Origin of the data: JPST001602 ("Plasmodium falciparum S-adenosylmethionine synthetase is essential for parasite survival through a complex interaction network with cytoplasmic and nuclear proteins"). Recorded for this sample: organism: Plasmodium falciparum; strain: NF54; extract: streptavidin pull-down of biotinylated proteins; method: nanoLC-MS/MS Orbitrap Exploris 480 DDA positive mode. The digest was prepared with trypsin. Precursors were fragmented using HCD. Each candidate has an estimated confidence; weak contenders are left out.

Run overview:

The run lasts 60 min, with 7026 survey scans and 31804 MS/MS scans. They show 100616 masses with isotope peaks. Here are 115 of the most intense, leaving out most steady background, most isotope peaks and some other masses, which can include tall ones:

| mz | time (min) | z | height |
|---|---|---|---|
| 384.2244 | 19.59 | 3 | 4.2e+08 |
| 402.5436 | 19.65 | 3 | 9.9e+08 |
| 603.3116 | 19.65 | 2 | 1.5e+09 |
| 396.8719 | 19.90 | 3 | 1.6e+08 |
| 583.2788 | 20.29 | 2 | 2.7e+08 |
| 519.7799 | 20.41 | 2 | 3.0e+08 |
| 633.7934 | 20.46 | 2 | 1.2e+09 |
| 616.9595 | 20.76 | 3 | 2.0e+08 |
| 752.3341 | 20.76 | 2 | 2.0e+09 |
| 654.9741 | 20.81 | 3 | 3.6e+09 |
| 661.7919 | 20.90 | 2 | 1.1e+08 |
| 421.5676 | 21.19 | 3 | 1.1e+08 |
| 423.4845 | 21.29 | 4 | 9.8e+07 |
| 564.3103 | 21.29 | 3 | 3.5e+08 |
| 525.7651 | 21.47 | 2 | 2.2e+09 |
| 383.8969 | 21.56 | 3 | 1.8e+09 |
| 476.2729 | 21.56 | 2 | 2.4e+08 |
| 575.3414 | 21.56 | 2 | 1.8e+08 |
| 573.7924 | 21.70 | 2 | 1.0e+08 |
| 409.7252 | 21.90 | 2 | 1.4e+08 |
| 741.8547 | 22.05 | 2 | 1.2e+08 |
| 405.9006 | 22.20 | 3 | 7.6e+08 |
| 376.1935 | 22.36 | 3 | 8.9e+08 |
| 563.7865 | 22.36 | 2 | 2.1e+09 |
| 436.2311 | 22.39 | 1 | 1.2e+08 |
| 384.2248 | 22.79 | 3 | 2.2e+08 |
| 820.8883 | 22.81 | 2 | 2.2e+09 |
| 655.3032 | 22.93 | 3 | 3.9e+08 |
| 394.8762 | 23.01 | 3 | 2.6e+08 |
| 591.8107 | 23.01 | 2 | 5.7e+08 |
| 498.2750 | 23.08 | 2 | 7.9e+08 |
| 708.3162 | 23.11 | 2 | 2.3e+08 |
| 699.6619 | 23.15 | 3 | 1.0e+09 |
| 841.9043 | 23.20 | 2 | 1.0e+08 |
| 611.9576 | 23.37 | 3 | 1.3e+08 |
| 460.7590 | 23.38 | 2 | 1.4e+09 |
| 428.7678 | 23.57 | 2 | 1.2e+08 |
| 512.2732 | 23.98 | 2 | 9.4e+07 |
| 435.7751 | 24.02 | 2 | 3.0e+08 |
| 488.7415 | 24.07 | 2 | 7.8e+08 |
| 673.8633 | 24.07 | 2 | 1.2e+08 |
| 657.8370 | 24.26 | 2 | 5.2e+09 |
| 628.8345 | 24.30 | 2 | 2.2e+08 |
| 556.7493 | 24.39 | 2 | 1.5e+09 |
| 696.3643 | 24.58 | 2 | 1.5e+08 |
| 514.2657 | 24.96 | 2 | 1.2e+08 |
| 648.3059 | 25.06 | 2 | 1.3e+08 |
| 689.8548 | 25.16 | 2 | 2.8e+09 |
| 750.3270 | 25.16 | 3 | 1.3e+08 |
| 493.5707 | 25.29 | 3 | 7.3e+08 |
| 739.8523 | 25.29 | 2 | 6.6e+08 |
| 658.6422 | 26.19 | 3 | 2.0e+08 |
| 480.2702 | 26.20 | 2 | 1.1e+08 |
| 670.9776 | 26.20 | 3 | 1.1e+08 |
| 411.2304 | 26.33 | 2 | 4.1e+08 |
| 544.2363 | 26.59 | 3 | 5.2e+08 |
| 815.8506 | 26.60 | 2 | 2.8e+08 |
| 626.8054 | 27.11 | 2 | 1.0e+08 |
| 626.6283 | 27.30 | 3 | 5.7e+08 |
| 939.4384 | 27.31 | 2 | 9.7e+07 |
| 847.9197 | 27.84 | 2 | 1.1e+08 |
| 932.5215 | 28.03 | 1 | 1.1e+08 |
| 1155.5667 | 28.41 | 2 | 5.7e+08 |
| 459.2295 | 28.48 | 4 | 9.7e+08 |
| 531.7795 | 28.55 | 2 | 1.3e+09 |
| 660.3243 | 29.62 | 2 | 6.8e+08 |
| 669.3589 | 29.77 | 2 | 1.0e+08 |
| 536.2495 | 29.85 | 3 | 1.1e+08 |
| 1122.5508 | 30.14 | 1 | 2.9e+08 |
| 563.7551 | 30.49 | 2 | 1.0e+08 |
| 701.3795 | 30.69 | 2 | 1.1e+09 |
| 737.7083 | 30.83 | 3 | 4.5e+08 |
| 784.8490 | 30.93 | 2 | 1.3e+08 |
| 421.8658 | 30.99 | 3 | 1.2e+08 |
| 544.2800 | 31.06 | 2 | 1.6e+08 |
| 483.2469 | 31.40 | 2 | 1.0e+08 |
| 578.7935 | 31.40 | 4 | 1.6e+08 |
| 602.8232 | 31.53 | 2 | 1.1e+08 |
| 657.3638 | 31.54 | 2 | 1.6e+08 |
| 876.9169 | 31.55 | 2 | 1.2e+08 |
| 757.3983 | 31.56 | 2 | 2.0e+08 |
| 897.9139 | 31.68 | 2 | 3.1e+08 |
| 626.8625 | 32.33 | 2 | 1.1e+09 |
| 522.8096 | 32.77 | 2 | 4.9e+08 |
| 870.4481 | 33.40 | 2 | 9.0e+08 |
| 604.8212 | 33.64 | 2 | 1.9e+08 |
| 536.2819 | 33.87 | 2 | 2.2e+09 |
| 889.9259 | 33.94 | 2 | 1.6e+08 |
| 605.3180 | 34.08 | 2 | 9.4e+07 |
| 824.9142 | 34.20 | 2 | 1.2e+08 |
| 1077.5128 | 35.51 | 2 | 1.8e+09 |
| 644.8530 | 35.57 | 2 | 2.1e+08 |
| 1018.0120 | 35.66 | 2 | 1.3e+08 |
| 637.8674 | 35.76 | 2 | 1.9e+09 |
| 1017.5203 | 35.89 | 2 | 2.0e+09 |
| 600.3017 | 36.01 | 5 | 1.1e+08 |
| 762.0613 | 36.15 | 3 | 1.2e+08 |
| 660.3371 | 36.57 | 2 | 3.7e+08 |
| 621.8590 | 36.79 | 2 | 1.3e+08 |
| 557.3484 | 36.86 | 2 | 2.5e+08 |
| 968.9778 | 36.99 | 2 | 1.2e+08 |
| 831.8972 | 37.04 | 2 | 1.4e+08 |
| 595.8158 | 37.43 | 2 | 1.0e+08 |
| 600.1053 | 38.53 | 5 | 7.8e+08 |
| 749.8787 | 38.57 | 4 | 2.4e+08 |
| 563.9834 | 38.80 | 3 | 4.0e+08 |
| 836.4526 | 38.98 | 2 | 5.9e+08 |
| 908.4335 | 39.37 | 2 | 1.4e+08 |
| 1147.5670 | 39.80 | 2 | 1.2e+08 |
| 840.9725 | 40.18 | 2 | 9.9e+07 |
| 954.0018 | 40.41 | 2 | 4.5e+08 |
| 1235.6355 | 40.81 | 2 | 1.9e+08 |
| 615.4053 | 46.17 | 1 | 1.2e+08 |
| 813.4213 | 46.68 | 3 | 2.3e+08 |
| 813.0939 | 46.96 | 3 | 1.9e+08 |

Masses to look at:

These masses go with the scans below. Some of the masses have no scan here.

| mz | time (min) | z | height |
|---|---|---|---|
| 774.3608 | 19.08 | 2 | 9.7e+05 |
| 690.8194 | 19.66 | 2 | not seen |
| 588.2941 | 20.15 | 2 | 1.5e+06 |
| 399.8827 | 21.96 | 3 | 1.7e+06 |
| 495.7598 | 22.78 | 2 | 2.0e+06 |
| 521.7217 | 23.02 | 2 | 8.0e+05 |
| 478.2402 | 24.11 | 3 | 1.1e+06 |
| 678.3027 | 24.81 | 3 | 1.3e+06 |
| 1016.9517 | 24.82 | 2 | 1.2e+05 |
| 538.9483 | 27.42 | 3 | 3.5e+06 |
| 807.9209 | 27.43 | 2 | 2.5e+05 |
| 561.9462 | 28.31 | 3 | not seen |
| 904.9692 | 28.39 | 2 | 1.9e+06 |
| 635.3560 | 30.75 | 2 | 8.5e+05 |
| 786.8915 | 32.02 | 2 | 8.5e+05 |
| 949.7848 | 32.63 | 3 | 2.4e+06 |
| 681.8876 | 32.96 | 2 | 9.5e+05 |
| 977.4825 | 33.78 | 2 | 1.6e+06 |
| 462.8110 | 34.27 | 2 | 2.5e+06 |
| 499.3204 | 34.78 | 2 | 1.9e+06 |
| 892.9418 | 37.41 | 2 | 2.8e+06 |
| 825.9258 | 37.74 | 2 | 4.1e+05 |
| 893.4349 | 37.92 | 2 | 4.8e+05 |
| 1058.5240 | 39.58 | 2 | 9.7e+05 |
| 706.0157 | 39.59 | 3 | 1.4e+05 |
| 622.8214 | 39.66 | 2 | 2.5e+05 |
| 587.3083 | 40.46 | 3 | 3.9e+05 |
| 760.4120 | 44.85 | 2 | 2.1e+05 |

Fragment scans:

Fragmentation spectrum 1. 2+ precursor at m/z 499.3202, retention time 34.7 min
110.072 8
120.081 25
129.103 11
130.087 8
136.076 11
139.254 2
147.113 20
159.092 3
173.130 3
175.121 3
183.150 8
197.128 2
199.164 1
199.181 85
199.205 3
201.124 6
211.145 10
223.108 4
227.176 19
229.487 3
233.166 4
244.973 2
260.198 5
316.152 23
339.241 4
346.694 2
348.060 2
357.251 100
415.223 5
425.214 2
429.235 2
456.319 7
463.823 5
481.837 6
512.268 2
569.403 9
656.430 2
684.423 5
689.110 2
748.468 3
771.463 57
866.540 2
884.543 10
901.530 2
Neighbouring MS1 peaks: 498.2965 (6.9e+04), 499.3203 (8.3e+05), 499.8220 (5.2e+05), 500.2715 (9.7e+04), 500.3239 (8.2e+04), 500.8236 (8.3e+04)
Candidates, best first: {"LLSDLVPIK": "confident, 99%"}
Peak identities: y3 (357.251), a2 (199.181), y7 (771.463), internal-LSD (316.152), y1 (147.113), b2 (227.176), y1-18 (129.103), y8 (884.543), internal-PI (211.145), y5 (569.403), internal-PI-28 (183.150), y1-17 (130.087), y4 (456.319), internal-LS (201.124), y2 (260.198), y3-18 (339.241), internal-LS-28 (173.130), y8-18 (866.540), b4 (429.235), internal-VP (197.128)

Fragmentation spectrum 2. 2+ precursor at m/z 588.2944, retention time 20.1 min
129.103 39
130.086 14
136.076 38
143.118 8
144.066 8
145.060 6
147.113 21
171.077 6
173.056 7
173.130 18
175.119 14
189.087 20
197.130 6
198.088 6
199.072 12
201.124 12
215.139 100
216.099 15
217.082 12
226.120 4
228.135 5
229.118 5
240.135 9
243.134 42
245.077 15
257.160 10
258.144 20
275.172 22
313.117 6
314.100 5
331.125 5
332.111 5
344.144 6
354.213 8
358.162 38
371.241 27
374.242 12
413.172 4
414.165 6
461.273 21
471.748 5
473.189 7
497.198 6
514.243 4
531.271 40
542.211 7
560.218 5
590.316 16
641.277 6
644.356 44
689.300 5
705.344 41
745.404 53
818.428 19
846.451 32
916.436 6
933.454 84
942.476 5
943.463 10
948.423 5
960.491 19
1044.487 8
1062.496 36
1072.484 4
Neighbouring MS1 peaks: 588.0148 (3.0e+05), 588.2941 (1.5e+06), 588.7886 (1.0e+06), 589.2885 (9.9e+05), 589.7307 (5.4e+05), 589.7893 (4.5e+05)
Candidates, best first: {"LEDLDESVQK": "confident, 99%"}
Peak identities: a2 (215.139), y8 (933.454), b2 (243.134), y6 (705.344), y1-18 (129.103), b3 (358.162), y9 (1062.496), y2 (275.172), y4 (461.273), y1 (147.113), internal-ES-28 (189.087), y2-17 (258.144), y7 (818.428), y5 (590.316), internal-ED (245.077), y1-17 (130.086), internal-ES-18 (199.072), y3 (374.242), internal-ES (217.082), internal-DL-28 (201.124), y2-18 (257.160), y9-18 (1044.487), internal-EDLD (473.189), y8-17 (916.436), internal-DLD (344.144), internal-DL (229.118), internal-DES (332.111), internal-VQ (228.135), internal-DES-18 (314.100)

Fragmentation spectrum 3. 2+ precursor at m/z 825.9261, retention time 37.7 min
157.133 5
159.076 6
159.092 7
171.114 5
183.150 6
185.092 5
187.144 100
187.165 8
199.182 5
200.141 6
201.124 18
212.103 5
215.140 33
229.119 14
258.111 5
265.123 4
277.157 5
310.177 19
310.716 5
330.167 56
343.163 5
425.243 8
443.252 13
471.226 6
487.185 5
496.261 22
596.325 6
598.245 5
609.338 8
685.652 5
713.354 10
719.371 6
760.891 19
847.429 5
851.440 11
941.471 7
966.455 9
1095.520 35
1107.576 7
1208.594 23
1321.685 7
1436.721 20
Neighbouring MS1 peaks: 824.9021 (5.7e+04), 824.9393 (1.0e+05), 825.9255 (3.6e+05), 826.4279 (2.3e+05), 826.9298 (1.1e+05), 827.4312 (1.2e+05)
Candidates, best first: {"TIDLLEDNQLWYK": "confident, 99%"}
Peak identities: a2 (187.144), b3 (330.167), y8 (1095.520), b2 (215.140), y9 (1208.594), y3 (496.261), y11 (1436.721), y2 (310.177), internal-ID-28 (201.124), internal-ID (229.119), b4 (443.252), y6 (851.440), y7 (966.455), y4 (609.338), b4-18 (425.243), y10 (1321.685), immonium W (159.092)

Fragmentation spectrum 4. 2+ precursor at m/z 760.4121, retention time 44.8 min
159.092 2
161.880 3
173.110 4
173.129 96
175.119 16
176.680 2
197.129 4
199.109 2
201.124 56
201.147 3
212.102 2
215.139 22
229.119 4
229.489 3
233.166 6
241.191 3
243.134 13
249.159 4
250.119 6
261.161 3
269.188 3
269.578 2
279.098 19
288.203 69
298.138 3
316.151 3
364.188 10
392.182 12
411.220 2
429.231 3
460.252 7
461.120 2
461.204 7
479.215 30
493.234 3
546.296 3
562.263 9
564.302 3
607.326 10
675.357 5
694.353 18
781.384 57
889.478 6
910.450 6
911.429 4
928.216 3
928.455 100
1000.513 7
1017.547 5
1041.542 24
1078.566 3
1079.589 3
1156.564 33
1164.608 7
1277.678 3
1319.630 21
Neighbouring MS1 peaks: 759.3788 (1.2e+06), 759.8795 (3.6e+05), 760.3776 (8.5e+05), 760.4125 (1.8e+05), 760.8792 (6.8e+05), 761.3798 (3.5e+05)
Candidates, best first: {"EIIFQTLLNWDK": "probable, 85%", "something unlisted": "unlikely, 15%"}
Peak identities: a2 (215.139), b2 (243.134), y4 (562.263), y9 (1164.608), y8-17 (1000.513), y7 (889.478), y5 (675.357), y8 (1017.547), y10 (1277.678), immonium W (159.092)
Probably mixed in: SLYDIFSSFGDIR (2+, m/z 760.38): y1 (175.119), b2 (201.124), y2 (288.203), b3 (364.188), y4 (460.252), b4 (479.215), y5 (607.326), y6 (694.353), y7 (781.384), y8 (928.455), y9 (1041.542), y10 (1156.564), y11 (1319.630)

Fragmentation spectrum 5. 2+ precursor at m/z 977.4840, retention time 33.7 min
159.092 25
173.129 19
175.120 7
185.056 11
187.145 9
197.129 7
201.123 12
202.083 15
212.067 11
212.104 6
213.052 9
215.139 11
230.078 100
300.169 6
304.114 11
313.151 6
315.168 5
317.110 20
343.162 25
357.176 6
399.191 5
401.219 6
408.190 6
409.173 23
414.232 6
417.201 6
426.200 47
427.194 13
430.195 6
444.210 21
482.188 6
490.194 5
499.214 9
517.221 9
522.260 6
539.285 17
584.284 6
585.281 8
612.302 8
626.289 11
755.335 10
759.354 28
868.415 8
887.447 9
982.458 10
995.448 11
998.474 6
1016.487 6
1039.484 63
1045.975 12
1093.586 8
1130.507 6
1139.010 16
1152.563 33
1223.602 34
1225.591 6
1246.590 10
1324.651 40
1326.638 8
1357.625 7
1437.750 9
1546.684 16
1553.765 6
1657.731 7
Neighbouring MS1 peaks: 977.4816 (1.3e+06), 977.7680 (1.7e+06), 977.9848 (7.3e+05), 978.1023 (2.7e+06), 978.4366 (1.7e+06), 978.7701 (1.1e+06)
Candidates, best first: {"SISNDLTALGNLENSSYR": "confident, 99%"}
Peak identities: y9 (1039.484), y12 (1324.651), y11 (1223.602), y10 (1152.563), internal-NDL (343.162), internal-NDLT (444.210), internal-SND (317.110), a2 (173.129), b2 (201.123), y5 (626.289), y8 (982.458), y6 (755.335), b5-18 (499.214), b5 (517.221), y7 (868.415), y11^2 (612.302), y1 (175.120), internal-ISND (430.195), internal-NLE (357.176), y3-17 (408.190), internal-ISN (315.168)

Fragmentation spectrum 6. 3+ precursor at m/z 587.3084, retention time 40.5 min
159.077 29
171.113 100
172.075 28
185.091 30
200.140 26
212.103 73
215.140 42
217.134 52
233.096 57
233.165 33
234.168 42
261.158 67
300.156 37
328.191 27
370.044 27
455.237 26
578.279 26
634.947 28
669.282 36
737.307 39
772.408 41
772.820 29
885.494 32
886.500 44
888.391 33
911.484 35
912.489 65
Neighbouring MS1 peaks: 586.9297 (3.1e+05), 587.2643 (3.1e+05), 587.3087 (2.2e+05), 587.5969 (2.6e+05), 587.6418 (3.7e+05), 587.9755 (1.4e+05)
Candidates, best first: {"GIEMTETILHNIFNK": "probable, 90%"}
Peak identities: b2 (171.113), y2 (261.158), y6 (772.408), b3 (300.156), y7 (885.494)

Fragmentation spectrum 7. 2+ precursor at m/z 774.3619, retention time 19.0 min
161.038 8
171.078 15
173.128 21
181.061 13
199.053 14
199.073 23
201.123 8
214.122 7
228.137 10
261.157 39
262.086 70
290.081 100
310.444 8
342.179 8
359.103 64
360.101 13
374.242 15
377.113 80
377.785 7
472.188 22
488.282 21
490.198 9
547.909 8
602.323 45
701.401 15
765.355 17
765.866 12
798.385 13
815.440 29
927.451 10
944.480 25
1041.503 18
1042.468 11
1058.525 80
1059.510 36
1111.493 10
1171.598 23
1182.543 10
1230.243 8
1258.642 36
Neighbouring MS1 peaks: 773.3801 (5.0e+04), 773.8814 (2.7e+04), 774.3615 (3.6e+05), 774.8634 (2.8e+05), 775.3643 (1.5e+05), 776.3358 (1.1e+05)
Candidates, best first: {"C[Carbamidomethyl]ESINENVNNINK": "confident, 99%"}
Peak identities: b2 (290.081), b3 (377.113), y9 (1058.525), a2 (262.086), b3-18 (359.103), y5 (602.323), y2 (261.157), y11 (1258.642), y7 (815.440), y8 (944.480), y10 (1171.598), b4-18 (472.188), y4 (488.282), internal-SI-28 (173.128), y9-17 (1041.503), prec-18^2 (765.355), y3 (374.242), y6 (701.401), internal-IN (228.137), y8-17 (927.451), b4 (490.198), internal-SI (201.123), internal-NNI (342.179)

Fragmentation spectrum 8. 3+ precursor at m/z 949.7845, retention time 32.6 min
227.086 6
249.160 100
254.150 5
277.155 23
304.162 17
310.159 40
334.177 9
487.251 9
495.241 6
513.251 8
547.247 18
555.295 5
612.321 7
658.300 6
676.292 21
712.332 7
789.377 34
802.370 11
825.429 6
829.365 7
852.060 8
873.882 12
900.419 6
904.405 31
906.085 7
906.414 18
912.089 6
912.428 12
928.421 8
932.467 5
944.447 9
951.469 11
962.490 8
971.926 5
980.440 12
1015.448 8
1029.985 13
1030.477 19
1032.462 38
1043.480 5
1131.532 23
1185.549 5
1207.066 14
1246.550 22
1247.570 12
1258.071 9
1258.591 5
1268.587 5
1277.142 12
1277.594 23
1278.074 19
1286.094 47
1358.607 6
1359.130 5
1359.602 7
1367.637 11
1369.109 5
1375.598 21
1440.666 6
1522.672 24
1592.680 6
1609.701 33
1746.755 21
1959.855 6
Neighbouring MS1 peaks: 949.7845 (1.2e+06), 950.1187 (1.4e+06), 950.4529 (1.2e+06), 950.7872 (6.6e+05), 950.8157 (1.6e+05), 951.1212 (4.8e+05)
Candidates, best first: {"IYGTK[Biotin]VNVHSFEDVQDLENEER": "probable, 90%"}
Peak identities: a2 (249.160), y20^2 (1286.094), y8 (1032.462), y6 (789.377), y13 (1609.701), y7 (904.405), y12 (1522.672), y9 (1131.532), b2 (277.155), y20-17^2 (1277.594), y10 (1246.550), y5 (676.292), y11 (1375.598), y14 (1746.755), b16^2 M+1 (1030.477), y4 (547.247), y2 (304.162), y18^2 (1207.066), b16^2 (1029.985), y14^2 (873.882), y21^3 M+1 (912.428), y16^2 (980.440), y21^2 (1367.637), b3 (334.177), internal-GTK[Biotin] (513.251), internal-GTK[Biotin]V (612.321), y21^3 (912.089), y16 (1959.855), internal-GTK[Biotin]-18 (495.241), y13-17 (1592.680), internal-TK[Biotin]V (555.295), y16-17^2 (971.926)

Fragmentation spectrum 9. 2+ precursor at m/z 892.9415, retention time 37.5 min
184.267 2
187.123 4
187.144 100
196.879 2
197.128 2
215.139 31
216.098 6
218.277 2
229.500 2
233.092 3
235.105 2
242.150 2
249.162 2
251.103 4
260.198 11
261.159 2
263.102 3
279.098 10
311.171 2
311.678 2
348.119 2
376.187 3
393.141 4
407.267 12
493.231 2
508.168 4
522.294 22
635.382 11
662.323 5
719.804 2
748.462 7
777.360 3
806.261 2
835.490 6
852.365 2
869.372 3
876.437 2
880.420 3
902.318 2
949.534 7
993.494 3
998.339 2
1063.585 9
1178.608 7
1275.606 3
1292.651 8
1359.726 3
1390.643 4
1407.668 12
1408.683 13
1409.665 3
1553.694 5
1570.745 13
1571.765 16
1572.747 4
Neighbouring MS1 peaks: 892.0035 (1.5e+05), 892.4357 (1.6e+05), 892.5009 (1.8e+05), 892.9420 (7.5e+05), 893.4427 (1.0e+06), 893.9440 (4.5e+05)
Candidates, best first: {"TIYDNDNNSLIDFIK": "confident, 99%"}
Peak identities: a2 (187.144), b2 (215.139), y4 (522.294), y13 (1570.745), y3 (407.267), y12 (1407.668), y5 (635.382), y2 (260.198), internal-YD (279.098), y9 (1063.585), y11 (1292.651), y8 (949.534), y10 (1178.608), y6 (748.462), y7 (835.490), y12-17 (1390.643), internal-YD-28 (251.103), internal-YDND (508.168), internal-YDN (393.141), internal-IDF (376.187), y13-17^2 (777.360), internal-DF (263.102), b2-18 (197.128), b4 (493.231), internal-FI (261.159)

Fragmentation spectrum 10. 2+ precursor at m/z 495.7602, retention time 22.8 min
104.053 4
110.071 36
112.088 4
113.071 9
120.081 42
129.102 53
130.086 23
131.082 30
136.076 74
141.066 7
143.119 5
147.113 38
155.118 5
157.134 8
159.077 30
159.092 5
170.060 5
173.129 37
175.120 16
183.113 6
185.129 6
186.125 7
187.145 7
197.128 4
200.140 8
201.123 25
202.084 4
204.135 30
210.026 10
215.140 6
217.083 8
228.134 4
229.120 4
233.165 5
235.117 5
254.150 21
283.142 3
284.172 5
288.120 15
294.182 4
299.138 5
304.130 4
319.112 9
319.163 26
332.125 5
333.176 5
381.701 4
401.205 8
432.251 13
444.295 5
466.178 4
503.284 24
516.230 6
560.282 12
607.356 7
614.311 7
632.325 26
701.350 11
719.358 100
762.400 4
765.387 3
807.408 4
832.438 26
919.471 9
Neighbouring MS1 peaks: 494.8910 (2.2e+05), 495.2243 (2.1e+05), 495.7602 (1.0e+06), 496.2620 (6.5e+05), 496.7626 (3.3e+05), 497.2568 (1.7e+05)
Candidates, best first: {"ASLSEALDGK": "confident, 99%"}
Peak identities: y7 (719.358), y1-18 (129.102), y1 (147.113), internal-SL-28 (173.129), b2 (159.077), y2 (204.135), a2 (131.082), y6 (632.325), y8 (832.438), y3 (319.163), internal-SL (201.123), y5 (503.284), y1-17 (130.086), b3-18 (254.150), internal-SEA (288.120), y4 (432.251), y7-18 (701.350), y9 (919.471), internal-SE (217.083), internal-LSEA (401.205), internal-AL-28 (157.134), y6-18 (614.311), y2-18 (186.125), b2-18 (141.066), internal-SL-18 (183.113), internal-AL (185.129), internal-LD (229.120)

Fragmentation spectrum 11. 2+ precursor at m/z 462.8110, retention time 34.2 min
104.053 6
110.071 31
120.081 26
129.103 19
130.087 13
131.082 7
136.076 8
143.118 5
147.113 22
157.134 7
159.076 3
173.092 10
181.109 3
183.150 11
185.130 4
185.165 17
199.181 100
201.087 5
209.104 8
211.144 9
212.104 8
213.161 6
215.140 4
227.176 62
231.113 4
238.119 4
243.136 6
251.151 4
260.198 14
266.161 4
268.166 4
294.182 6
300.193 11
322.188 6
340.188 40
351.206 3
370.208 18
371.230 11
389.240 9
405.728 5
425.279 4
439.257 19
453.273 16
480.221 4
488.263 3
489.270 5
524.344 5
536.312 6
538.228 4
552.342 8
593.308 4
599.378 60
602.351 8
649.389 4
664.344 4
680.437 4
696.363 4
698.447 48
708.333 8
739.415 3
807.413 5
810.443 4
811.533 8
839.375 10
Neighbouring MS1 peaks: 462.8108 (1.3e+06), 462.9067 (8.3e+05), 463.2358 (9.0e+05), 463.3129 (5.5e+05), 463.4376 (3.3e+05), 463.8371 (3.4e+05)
Candidates, best first: {"IIVPIEIK": "confident, 99%"}
Peak identities: a2 (199.181), b2 (227.176), y5 (599.378), y6 (698.447), internal-PIE (340.188), y1 (147.113), internal-VPIE (439.257), y1-18 (129.103), internal-IV-28 (185.165), internal-PIEI (453.273), y2 (260.198), y1-17 (130.087), internal-PI-28 (183.150), y3-18 (371.230), y5^2 (300.193), y3 (389.240), internal-PI (211.144), y7 (811.533), internal-IV (213.161), internal-IE (243.136), internal-IE-28 (215.140), y6-18 (680.437)

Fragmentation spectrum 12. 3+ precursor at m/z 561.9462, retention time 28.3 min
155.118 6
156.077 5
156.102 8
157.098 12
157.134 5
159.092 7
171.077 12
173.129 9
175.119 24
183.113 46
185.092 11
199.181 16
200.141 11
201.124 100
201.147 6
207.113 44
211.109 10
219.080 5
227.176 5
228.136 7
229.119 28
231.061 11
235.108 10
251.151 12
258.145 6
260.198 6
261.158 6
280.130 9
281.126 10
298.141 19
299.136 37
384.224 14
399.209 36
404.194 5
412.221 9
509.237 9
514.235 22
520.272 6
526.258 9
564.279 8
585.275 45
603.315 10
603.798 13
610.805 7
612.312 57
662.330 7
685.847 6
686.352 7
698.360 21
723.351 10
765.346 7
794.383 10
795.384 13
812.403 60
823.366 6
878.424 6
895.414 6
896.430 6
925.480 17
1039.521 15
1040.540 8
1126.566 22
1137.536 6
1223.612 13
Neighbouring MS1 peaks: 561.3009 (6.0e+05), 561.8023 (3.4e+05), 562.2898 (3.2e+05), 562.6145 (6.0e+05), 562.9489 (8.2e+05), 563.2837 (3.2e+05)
Candidates, best first: unassigned

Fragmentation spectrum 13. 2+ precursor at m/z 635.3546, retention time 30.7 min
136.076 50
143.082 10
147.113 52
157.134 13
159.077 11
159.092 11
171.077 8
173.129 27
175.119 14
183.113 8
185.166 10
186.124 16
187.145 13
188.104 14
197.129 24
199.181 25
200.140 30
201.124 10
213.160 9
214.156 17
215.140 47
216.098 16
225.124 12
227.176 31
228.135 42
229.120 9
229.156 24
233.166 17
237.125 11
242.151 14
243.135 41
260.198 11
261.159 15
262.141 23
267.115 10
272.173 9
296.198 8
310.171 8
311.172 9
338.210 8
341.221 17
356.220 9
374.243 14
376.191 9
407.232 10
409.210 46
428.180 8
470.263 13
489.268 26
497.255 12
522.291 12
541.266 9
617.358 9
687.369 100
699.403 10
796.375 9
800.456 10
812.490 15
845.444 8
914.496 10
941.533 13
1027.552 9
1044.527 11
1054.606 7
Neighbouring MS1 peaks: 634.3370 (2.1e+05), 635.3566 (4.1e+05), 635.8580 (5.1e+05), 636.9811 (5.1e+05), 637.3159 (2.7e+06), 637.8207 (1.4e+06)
Candidates, best first: {"ELLNIPTN[Deamidated]NIK": "probable, 85%", "something unlisted": "unlikely, 15%"}
Peak identities: y6 (687.369), y1 (147.113), a2 (215.140), b2 (243.135), y4 (489.268), internal-LLN (341.221), y3 (374.243), b4 (470.263), b2-18 (225.124), y2 (260.198), y7 (800.456), y8 (914.496), b3 (356.220), internal-PTN[Deamidated]NI (541.266), b3-18 (338.210), internal-PTN[Deamidated]N (428.180)

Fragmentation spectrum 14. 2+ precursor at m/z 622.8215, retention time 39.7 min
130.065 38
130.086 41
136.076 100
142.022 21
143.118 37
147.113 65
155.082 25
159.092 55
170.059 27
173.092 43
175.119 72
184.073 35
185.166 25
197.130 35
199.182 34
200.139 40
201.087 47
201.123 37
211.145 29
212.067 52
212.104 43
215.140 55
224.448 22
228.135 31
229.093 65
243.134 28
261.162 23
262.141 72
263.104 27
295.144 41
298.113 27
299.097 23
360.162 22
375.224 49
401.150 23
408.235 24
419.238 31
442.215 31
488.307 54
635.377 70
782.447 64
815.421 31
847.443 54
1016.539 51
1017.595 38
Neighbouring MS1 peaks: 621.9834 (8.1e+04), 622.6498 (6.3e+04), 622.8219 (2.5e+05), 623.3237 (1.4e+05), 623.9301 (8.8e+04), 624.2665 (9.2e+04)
Candidates, best first: {"NNSFFFLIDK": "confident, 99%"}
Peak identities: y2 (262.141), y5 (635.377), y1 (147.113), b2 (229.093), y6 (782.447), y4 (488.307), b2-17 (212.067), y8 (1016.539), y3 (375.224), y1-17 (130.086), internal-FFF (442.215), b3-18 (298.113), b3-17 (299.097)

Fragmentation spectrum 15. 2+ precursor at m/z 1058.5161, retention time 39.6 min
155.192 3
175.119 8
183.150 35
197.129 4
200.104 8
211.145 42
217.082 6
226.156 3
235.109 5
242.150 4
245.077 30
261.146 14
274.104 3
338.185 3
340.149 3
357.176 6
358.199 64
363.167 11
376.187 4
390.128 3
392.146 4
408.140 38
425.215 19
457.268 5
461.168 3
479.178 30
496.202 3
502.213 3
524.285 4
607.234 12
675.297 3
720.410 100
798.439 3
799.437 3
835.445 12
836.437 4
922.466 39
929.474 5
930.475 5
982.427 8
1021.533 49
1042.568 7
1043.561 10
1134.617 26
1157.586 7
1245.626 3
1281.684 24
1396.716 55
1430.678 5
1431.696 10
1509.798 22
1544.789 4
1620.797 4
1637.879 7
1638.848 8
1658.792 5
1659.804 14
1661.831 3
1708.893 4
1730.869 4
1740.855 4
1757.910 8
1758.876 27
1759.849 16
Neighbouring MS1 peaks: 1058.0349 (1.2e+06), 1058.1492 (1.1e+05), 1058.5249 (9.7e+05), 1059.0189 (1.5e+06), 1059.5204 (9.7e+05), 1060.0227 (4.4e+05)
Candidates, best first: {"DEYAQIDFIVSDPVVSYR": "confident, 99%"}
Peak identities: y6 (720.410), y12 (1396.716), y9 (1021.533), y8 (922.466), b3 (408.140), b2 (245.077), b4 (479.178), y10 (1134.617), y11 (1281.684), y13 (1509.798), y3 (425.215), b5 (607.234), internal-YAQ (363.167), y1 (175.119), internal-AQ (200.104), b8 (982.427), internal-QID (357.176), a2 (217.082), internal-YA (235.109), y4 (524.285), internal-IDF (376.187), internal-PV (197.129), internal-QI (242.150), y15 (1708.893), b3-18 (390.128), y2 (338.185), b4-18 (461.168)
Probably mixed in: KPTTIQEMIDSGEIDVPLE (2+, m/z 1058.03): b2 (226.156), y2 (261.146), y3 (358.199), y4 (457.268), b7 (798.439), b8 (929.474), b9 (1042.568), b10 (1157.586), b13 (1430.678), b15 (1658.792)

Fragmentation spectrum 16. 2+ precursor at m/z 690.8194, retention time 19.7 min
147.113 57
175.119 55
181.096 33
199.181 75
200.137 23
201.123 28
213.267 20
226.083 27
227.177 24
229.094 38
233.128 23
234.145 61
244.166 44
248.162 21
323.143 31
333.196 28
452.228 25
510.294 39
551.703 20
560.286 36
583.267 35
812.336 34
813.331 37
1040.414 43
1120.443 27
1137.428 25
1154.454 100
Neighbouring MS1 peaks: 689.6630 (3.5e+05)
Candidates, best first: {"ILNNNNDMNYR": "probable, 90%"}
Peak identities: y9 (1154.454), a2 (199.181), y1 (175.119), y8 (1040.414), internal-NN (229.094), y4 (583.267), y6 (812.336), y9-17 (1137.428), y3 (452.228), b2 (227.177)

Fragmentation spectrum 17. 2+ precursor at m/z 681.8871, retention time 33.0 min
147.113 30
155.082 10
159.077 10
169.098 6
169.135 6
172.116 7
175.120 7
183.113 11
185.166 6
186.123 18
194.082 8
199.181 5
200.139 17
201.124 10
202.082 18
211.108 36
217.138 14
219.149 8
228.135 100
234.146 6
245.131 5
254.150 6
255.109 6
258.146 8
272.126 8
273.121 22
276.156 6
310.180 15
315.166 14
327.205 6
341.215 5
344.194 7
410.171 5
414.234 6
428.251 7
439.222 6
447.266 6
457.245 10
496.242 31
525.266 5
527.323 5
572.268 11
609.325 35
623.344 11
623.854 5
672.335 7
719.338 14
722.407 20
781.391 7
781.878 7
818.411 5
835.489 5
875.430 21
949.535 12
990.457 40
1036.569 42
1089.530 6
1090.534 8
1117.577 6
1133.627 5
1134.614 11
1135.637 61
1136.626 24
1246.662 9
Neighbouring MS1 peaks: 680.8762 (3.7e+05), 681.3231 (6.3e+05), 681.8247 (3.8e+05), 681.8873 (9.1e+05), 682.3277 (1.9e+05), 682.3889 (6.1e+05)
Candidates, best first: {"VQVSNLILGYEK": "confident, 99%"}
Peak identities: b2 (228.135), y10 (1135.637), y9 (1036.569), b2-17 (211.108), y5 (609.325), y4 (496.242), y1 (147.113), y6 (722.407), internal-SN (202.082), a2 (200.139), b3-17 (310.180), internal-QVS (315.166), y8 (949.535), y11-17 (1246.662), y2-18 (258.146), internal-SNLI (428.251), y3 (439.222), b4 (414.234), b3 (327.205), y2 (276.156), y7 (835.489)

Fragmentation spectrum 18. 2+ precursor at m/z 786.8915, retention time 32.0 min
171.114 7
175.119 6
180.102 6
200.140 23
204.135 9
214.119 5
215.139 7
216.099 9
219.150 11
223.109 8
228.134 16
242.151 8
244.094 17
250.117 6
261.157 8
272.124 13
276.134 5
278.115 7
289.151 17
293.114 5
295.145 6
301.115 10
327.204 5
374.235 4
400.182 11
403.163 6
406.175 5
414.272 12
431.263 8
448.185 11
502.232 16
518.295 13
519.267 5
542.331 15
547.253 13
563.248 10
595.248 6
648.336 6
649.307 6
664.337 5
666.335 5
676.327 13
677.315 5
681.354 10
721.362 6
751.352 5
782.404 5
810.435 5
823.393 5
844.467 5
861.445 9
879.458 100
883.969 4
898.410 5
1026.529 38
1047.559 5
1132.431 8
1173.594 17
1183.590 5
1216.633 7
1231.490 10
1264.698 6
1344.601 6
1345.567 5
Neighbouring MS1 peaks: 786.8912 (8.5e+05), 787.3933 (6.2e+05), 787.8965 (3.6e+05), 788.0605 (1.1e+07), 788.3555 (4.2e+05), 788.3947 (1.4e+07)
Candidates, best first: {"VGDQFFPTYSNLGK": "confident, 99%"}
Peak identities: y8 (879.458), y9 (1026.529), y10 (1173.594), b3 (272.124), y5 (518.295), b5 (547.253), internal-PTYSNL (676.327), b4 (400.182), internal-GDQF (448.185), internal-GDQ (301.115), internal-PTYSN (563.248), y6 (681.354), y2 (204.135), y8-18 (861.445), y4 (431.263), y7 (782.404), y6-17 (664.337)

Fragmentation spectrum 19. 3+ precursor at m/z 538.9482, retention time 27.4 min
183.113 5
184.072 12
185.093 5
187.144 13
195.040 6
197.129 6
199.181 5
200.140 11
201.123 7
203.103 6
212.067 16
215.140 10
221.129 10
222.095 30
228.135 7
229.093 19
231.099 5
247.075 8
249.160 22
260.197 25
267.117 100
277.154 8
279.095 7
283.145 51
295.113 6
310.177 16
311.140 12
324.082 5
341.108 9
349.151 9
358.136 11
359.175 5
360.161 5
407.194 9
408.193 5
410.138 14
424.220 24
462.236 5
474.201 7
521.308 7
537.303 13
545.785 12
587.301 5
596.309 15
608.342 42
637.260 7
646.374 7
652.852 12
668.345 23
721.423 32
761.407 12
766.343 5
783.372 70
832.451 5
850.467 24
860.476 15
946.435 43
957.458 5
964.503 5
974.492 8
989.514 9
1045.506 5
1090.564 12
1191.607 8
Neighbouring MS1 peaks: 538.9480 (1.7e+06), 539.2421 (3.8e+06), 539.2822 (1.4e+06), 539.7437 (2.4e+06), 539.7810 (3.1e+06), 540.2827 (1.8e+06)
Candidates, best first: {"FYLTTEVDKEEIK": "confident, 99%"}
Peak identities: a2 (283.145), y2 (260.197), b3 (424.220), y7 (860.476), y10^2 (596.309), y6 (761.407), y9^2 (545.785), y9 (1090.564), y11^2 (652.852), b2 (311.140), y8 (989.514), y10 (1191.607), y5 (646.374), y10-18^2 (587.301)
Probably mixed in: MYDMLNYK (2+, m/z 539.24): b2 (295.113), y2 (310.177), b3 (410.138), y4 (537.303), y5 (668.345), y6 (783.372), y7 (946.435)

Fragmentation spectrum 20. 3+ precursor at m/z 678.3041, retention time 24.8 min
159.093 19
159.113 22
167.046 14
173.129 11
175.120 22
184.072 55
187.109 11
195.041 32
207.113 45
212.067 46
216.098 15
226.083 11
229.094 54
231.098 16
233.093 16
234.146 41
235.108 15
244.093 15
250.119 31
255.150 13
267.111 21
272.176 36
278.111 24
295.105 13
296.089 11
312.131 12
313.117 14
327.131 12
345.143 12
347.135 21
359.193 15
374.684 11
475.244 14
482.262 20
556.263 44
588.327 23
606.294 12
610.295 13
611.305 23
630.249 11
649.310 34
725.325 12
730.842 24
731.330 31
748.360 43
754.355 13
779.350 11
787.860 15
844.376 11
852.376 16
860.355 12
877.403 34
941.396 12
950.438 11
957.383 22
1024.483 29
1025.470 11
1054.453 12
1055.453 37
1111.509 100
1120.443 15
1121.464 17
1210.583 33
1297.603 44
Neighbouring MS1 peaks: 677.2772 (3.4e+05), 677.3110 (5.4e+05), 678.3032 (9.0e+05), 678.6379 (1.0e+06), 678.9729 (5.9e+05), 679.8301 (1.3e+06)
Candidates, best first: {"NNTENYSVSFEHETFSK": "confident, 99%"}
Peak identities: y9 (1111.509), b2 (229.094), b2-17 (212.067), internal-SF-28 (207.113), y11 (1297.603), y9^2 (556.263), y6 (748.360), y2 (234.146), y7 (877.403), y11^2 (649.310), y10 (1210.583), y6-17 (731.330), y8 (1024.483), y12^2 (730.842), y5 (611.305), internal-SV-28 (159.113), internal-EH (267.111), y4 (482.262), internal-TE (231.098), y14^2 (852.376), internal-EN (244.093), internal-SF (235.108), internal-NT (216.098), y13^2 (787.860), b3-17 (313.117), b3-18 (312.131), internal-NTE-18 (327.131), internal-NTE (345.143), internal-EN-18 (226.083), internal-SV (187.109), y6^2 (374.684), y13-17^2 (779.350)

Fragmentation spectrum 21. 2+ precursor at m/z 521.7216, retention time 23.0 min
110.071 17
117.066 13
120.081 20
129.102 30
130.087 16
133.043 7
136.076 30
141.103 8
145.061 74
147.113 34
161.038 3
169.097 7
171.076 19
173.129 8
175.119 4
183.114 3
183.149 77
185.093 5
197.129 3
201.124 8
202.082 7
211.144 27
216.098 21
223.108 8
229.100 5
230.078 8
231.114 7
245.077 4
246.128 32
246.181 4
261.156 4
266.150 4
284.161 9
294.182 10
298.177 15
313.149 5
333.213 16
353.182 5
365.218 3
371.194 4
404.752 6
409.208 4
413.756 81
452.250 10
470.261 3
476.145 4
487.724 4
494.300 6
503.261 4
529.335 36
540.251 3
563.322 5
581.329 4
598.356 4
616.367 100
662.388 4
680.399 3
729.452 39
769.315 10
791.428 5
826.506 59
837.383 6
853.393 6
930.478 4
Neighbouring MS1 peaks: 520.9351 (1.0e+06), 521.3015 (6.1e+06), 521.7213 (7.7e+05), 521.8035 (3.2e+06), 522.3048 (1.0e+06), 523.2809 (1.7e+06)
Candidates, best first: {"C[Carbamidomethyl]INDMDFK": "probable, 90%"}
Peak identities: y1 (147.113), a2 (246.128), y1-18 (129.102), immonium F (120.081), y1-17 (130.087), y6 (769.315), y2 (294.182), a1 (133.043), y3 (409.208), y4 (540.251)
Probably mixed in: SGAPISPVSVK (2+, m/z 521.30): b2 (145.061), b3 (216.098), y2 (246.181), b4 (313.149), y3 (333.213), y5 (529.335), y6 (616.367), y7 (729.452), y8 (826.506)

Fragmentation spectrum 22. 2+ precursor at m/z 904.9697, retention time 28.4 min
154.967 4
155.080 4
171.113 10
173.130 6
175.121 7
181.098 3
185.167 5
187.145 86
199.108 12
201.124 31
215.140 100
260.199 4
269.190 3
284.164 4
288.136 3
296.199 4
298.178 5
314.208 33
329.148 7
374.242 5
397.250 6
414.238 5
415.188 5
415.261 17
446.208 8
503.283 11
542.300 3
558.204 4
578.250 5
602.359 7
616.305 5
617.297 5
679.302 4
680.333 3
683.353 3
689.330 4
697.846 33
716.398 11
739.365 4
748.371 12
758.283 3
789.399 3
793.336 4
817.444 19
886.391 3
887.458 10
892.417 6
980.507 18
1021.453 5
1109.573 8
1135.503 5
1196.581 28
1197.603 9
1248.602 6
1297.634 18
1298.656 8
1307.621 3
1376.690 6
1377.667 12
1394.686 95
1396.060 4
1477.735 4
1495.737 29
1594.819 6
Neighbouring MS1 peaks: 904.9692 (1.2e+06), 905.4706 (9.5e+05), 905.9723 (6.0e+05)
Candidates, best first: {"TLVTPTSEYTNVENIK": "confident, 99%"}
Peak identities: b2 (215.140), y12 (1394.686), a2 (187.145), y12^2 (697.846), b3 (314.208), internal-VT (201.124), y13 (1495.737), y10 (1196.581), y7 (817.444), y11 (1297.634), y8 (980.507), b4 (415.261), y13^2 (748.371), internal-TP (199.108), y12-17 (1377.667), y6 (716.398), y4 (503.283), internal-TP-28 (171.113), y5 (602.359), internal-VT-28 (173.130), y14 (1594.819), y12-18 (1376.690), b4-18 (397.250), y3 (374.242), internal-VTP (298.178), internal-PTSEY (578.250), b3-18 (296.199), y13-18^2 (739.365), y12-17^2 (689.330), y2 (260.199), y13-18 (1477.735), y14-17^2 (789.399), internal-TP-18 (181.098)

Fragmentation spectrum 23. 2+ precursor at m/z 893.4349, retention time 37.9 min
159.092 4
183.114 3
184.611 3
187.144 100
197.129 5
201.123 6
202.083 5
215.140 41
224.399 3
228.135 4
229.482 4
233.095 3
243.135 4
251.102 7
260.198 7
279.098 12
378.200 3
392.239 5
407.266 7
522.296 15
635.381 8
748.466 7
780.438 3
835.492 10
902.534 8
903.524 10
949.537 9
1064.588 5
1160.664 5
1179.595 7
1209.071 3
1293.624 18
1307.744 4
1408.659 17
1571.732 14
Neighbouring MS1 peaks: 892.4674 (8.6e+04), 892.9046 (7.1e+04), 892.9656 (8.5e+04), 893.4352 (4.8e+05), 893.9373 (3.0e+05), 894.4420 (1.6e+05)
Relative to scan 9, the neutral mass is about 0.99 Da heavier. Shared peaks include that scan's b2, y2, y3, y4, y5, y6, y7 and y8. Moved by the same mass: that scan's y10 to 1179.595, y11 to 1293.624, y12 to 1408.659, y13 to 1571.732.
Candidates, best first: {"TIYDNDN[Deamidated]NSLIDFIK": "probable, 90%"}
Peak identities: a2 (187.144), b2 (215.140), y11 (1293.624), y12 (1408.659), y4 (522.296), y13 (1571.732), internal-YD (279.098), y7 (835.492), y8 (949.537), y5 (635.381), y3 (407.266), internal-YD-28 (251.102), y10 (1179.595), y2 (260.198), y6 (748.466), internal-SL (201.123), b2-18 (197.129), internal-NS (202.083), b3 (378.200), internal-SL-18 (183.114)

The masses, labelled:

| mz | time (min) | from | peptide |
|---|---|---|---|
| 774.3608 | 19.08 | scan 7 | C[Carbamidomethyl]ESINENVNNINK |
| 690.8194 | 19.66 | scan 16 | ILNNNNDMNYR |
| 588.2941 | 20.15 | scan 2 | LEDLDESVQK |
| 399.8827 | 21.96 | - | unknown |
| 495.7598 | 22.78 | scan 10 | ASLSEALDGK |
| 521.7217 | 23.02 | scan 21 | C[Carbamidomethyl]INDMDFK |
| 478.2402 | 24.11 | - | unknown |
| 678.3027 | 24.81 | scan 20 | NNTENYSVSFEHETFSK |
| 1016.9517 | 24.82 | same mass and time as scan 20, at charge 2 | NNTENYSVSFEHETFSK |
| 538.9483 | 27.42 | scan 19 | FYLTTEVDKEEIK |
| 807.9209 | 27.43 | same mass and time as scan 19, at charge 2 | FYLTTEVDKEEIK |
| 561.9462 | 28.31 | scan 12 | unknown |
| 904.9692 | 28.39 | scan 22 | TLVTPTSEYTNVENIK |
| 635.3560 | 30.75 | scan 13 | ELLNIPTN[Deamidated]NIK |
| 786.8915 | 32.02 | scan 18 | VGDQFFPTYSNLGK |
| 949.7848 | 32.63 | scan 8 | IYGTK[Biotin]VNVHSFEDVQDLENEER |
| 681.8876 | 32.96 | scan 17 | VQVSNLILGYEK |
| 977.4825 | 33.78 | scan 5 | SISNDLTALGNLENSSYR |
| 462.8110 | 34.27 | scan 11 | IIVPIEIK |
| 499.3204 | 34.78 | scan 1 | LLSDLVPIK |
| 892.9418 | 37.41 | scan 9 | TIYDNDNNSLIDFIK |
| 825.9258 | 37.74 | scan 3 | TIDLLEDNQLWYK |
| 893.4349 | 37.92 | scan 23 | TIYDNDN[Deamidated]NSLIDFIK |
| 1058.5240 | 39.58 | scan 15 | DEYAQIDFIVSDPVVSYR |
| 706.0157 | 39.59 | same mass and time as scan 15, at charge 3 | DEYAQIDFIVSDPVVSYR |
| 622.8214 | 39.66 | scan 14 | NNSFFFLIDK |
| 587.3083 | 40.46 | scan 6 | GIEMTETILHNIFNK |
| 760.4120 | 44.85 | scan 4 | EIIFQTLLNWDK |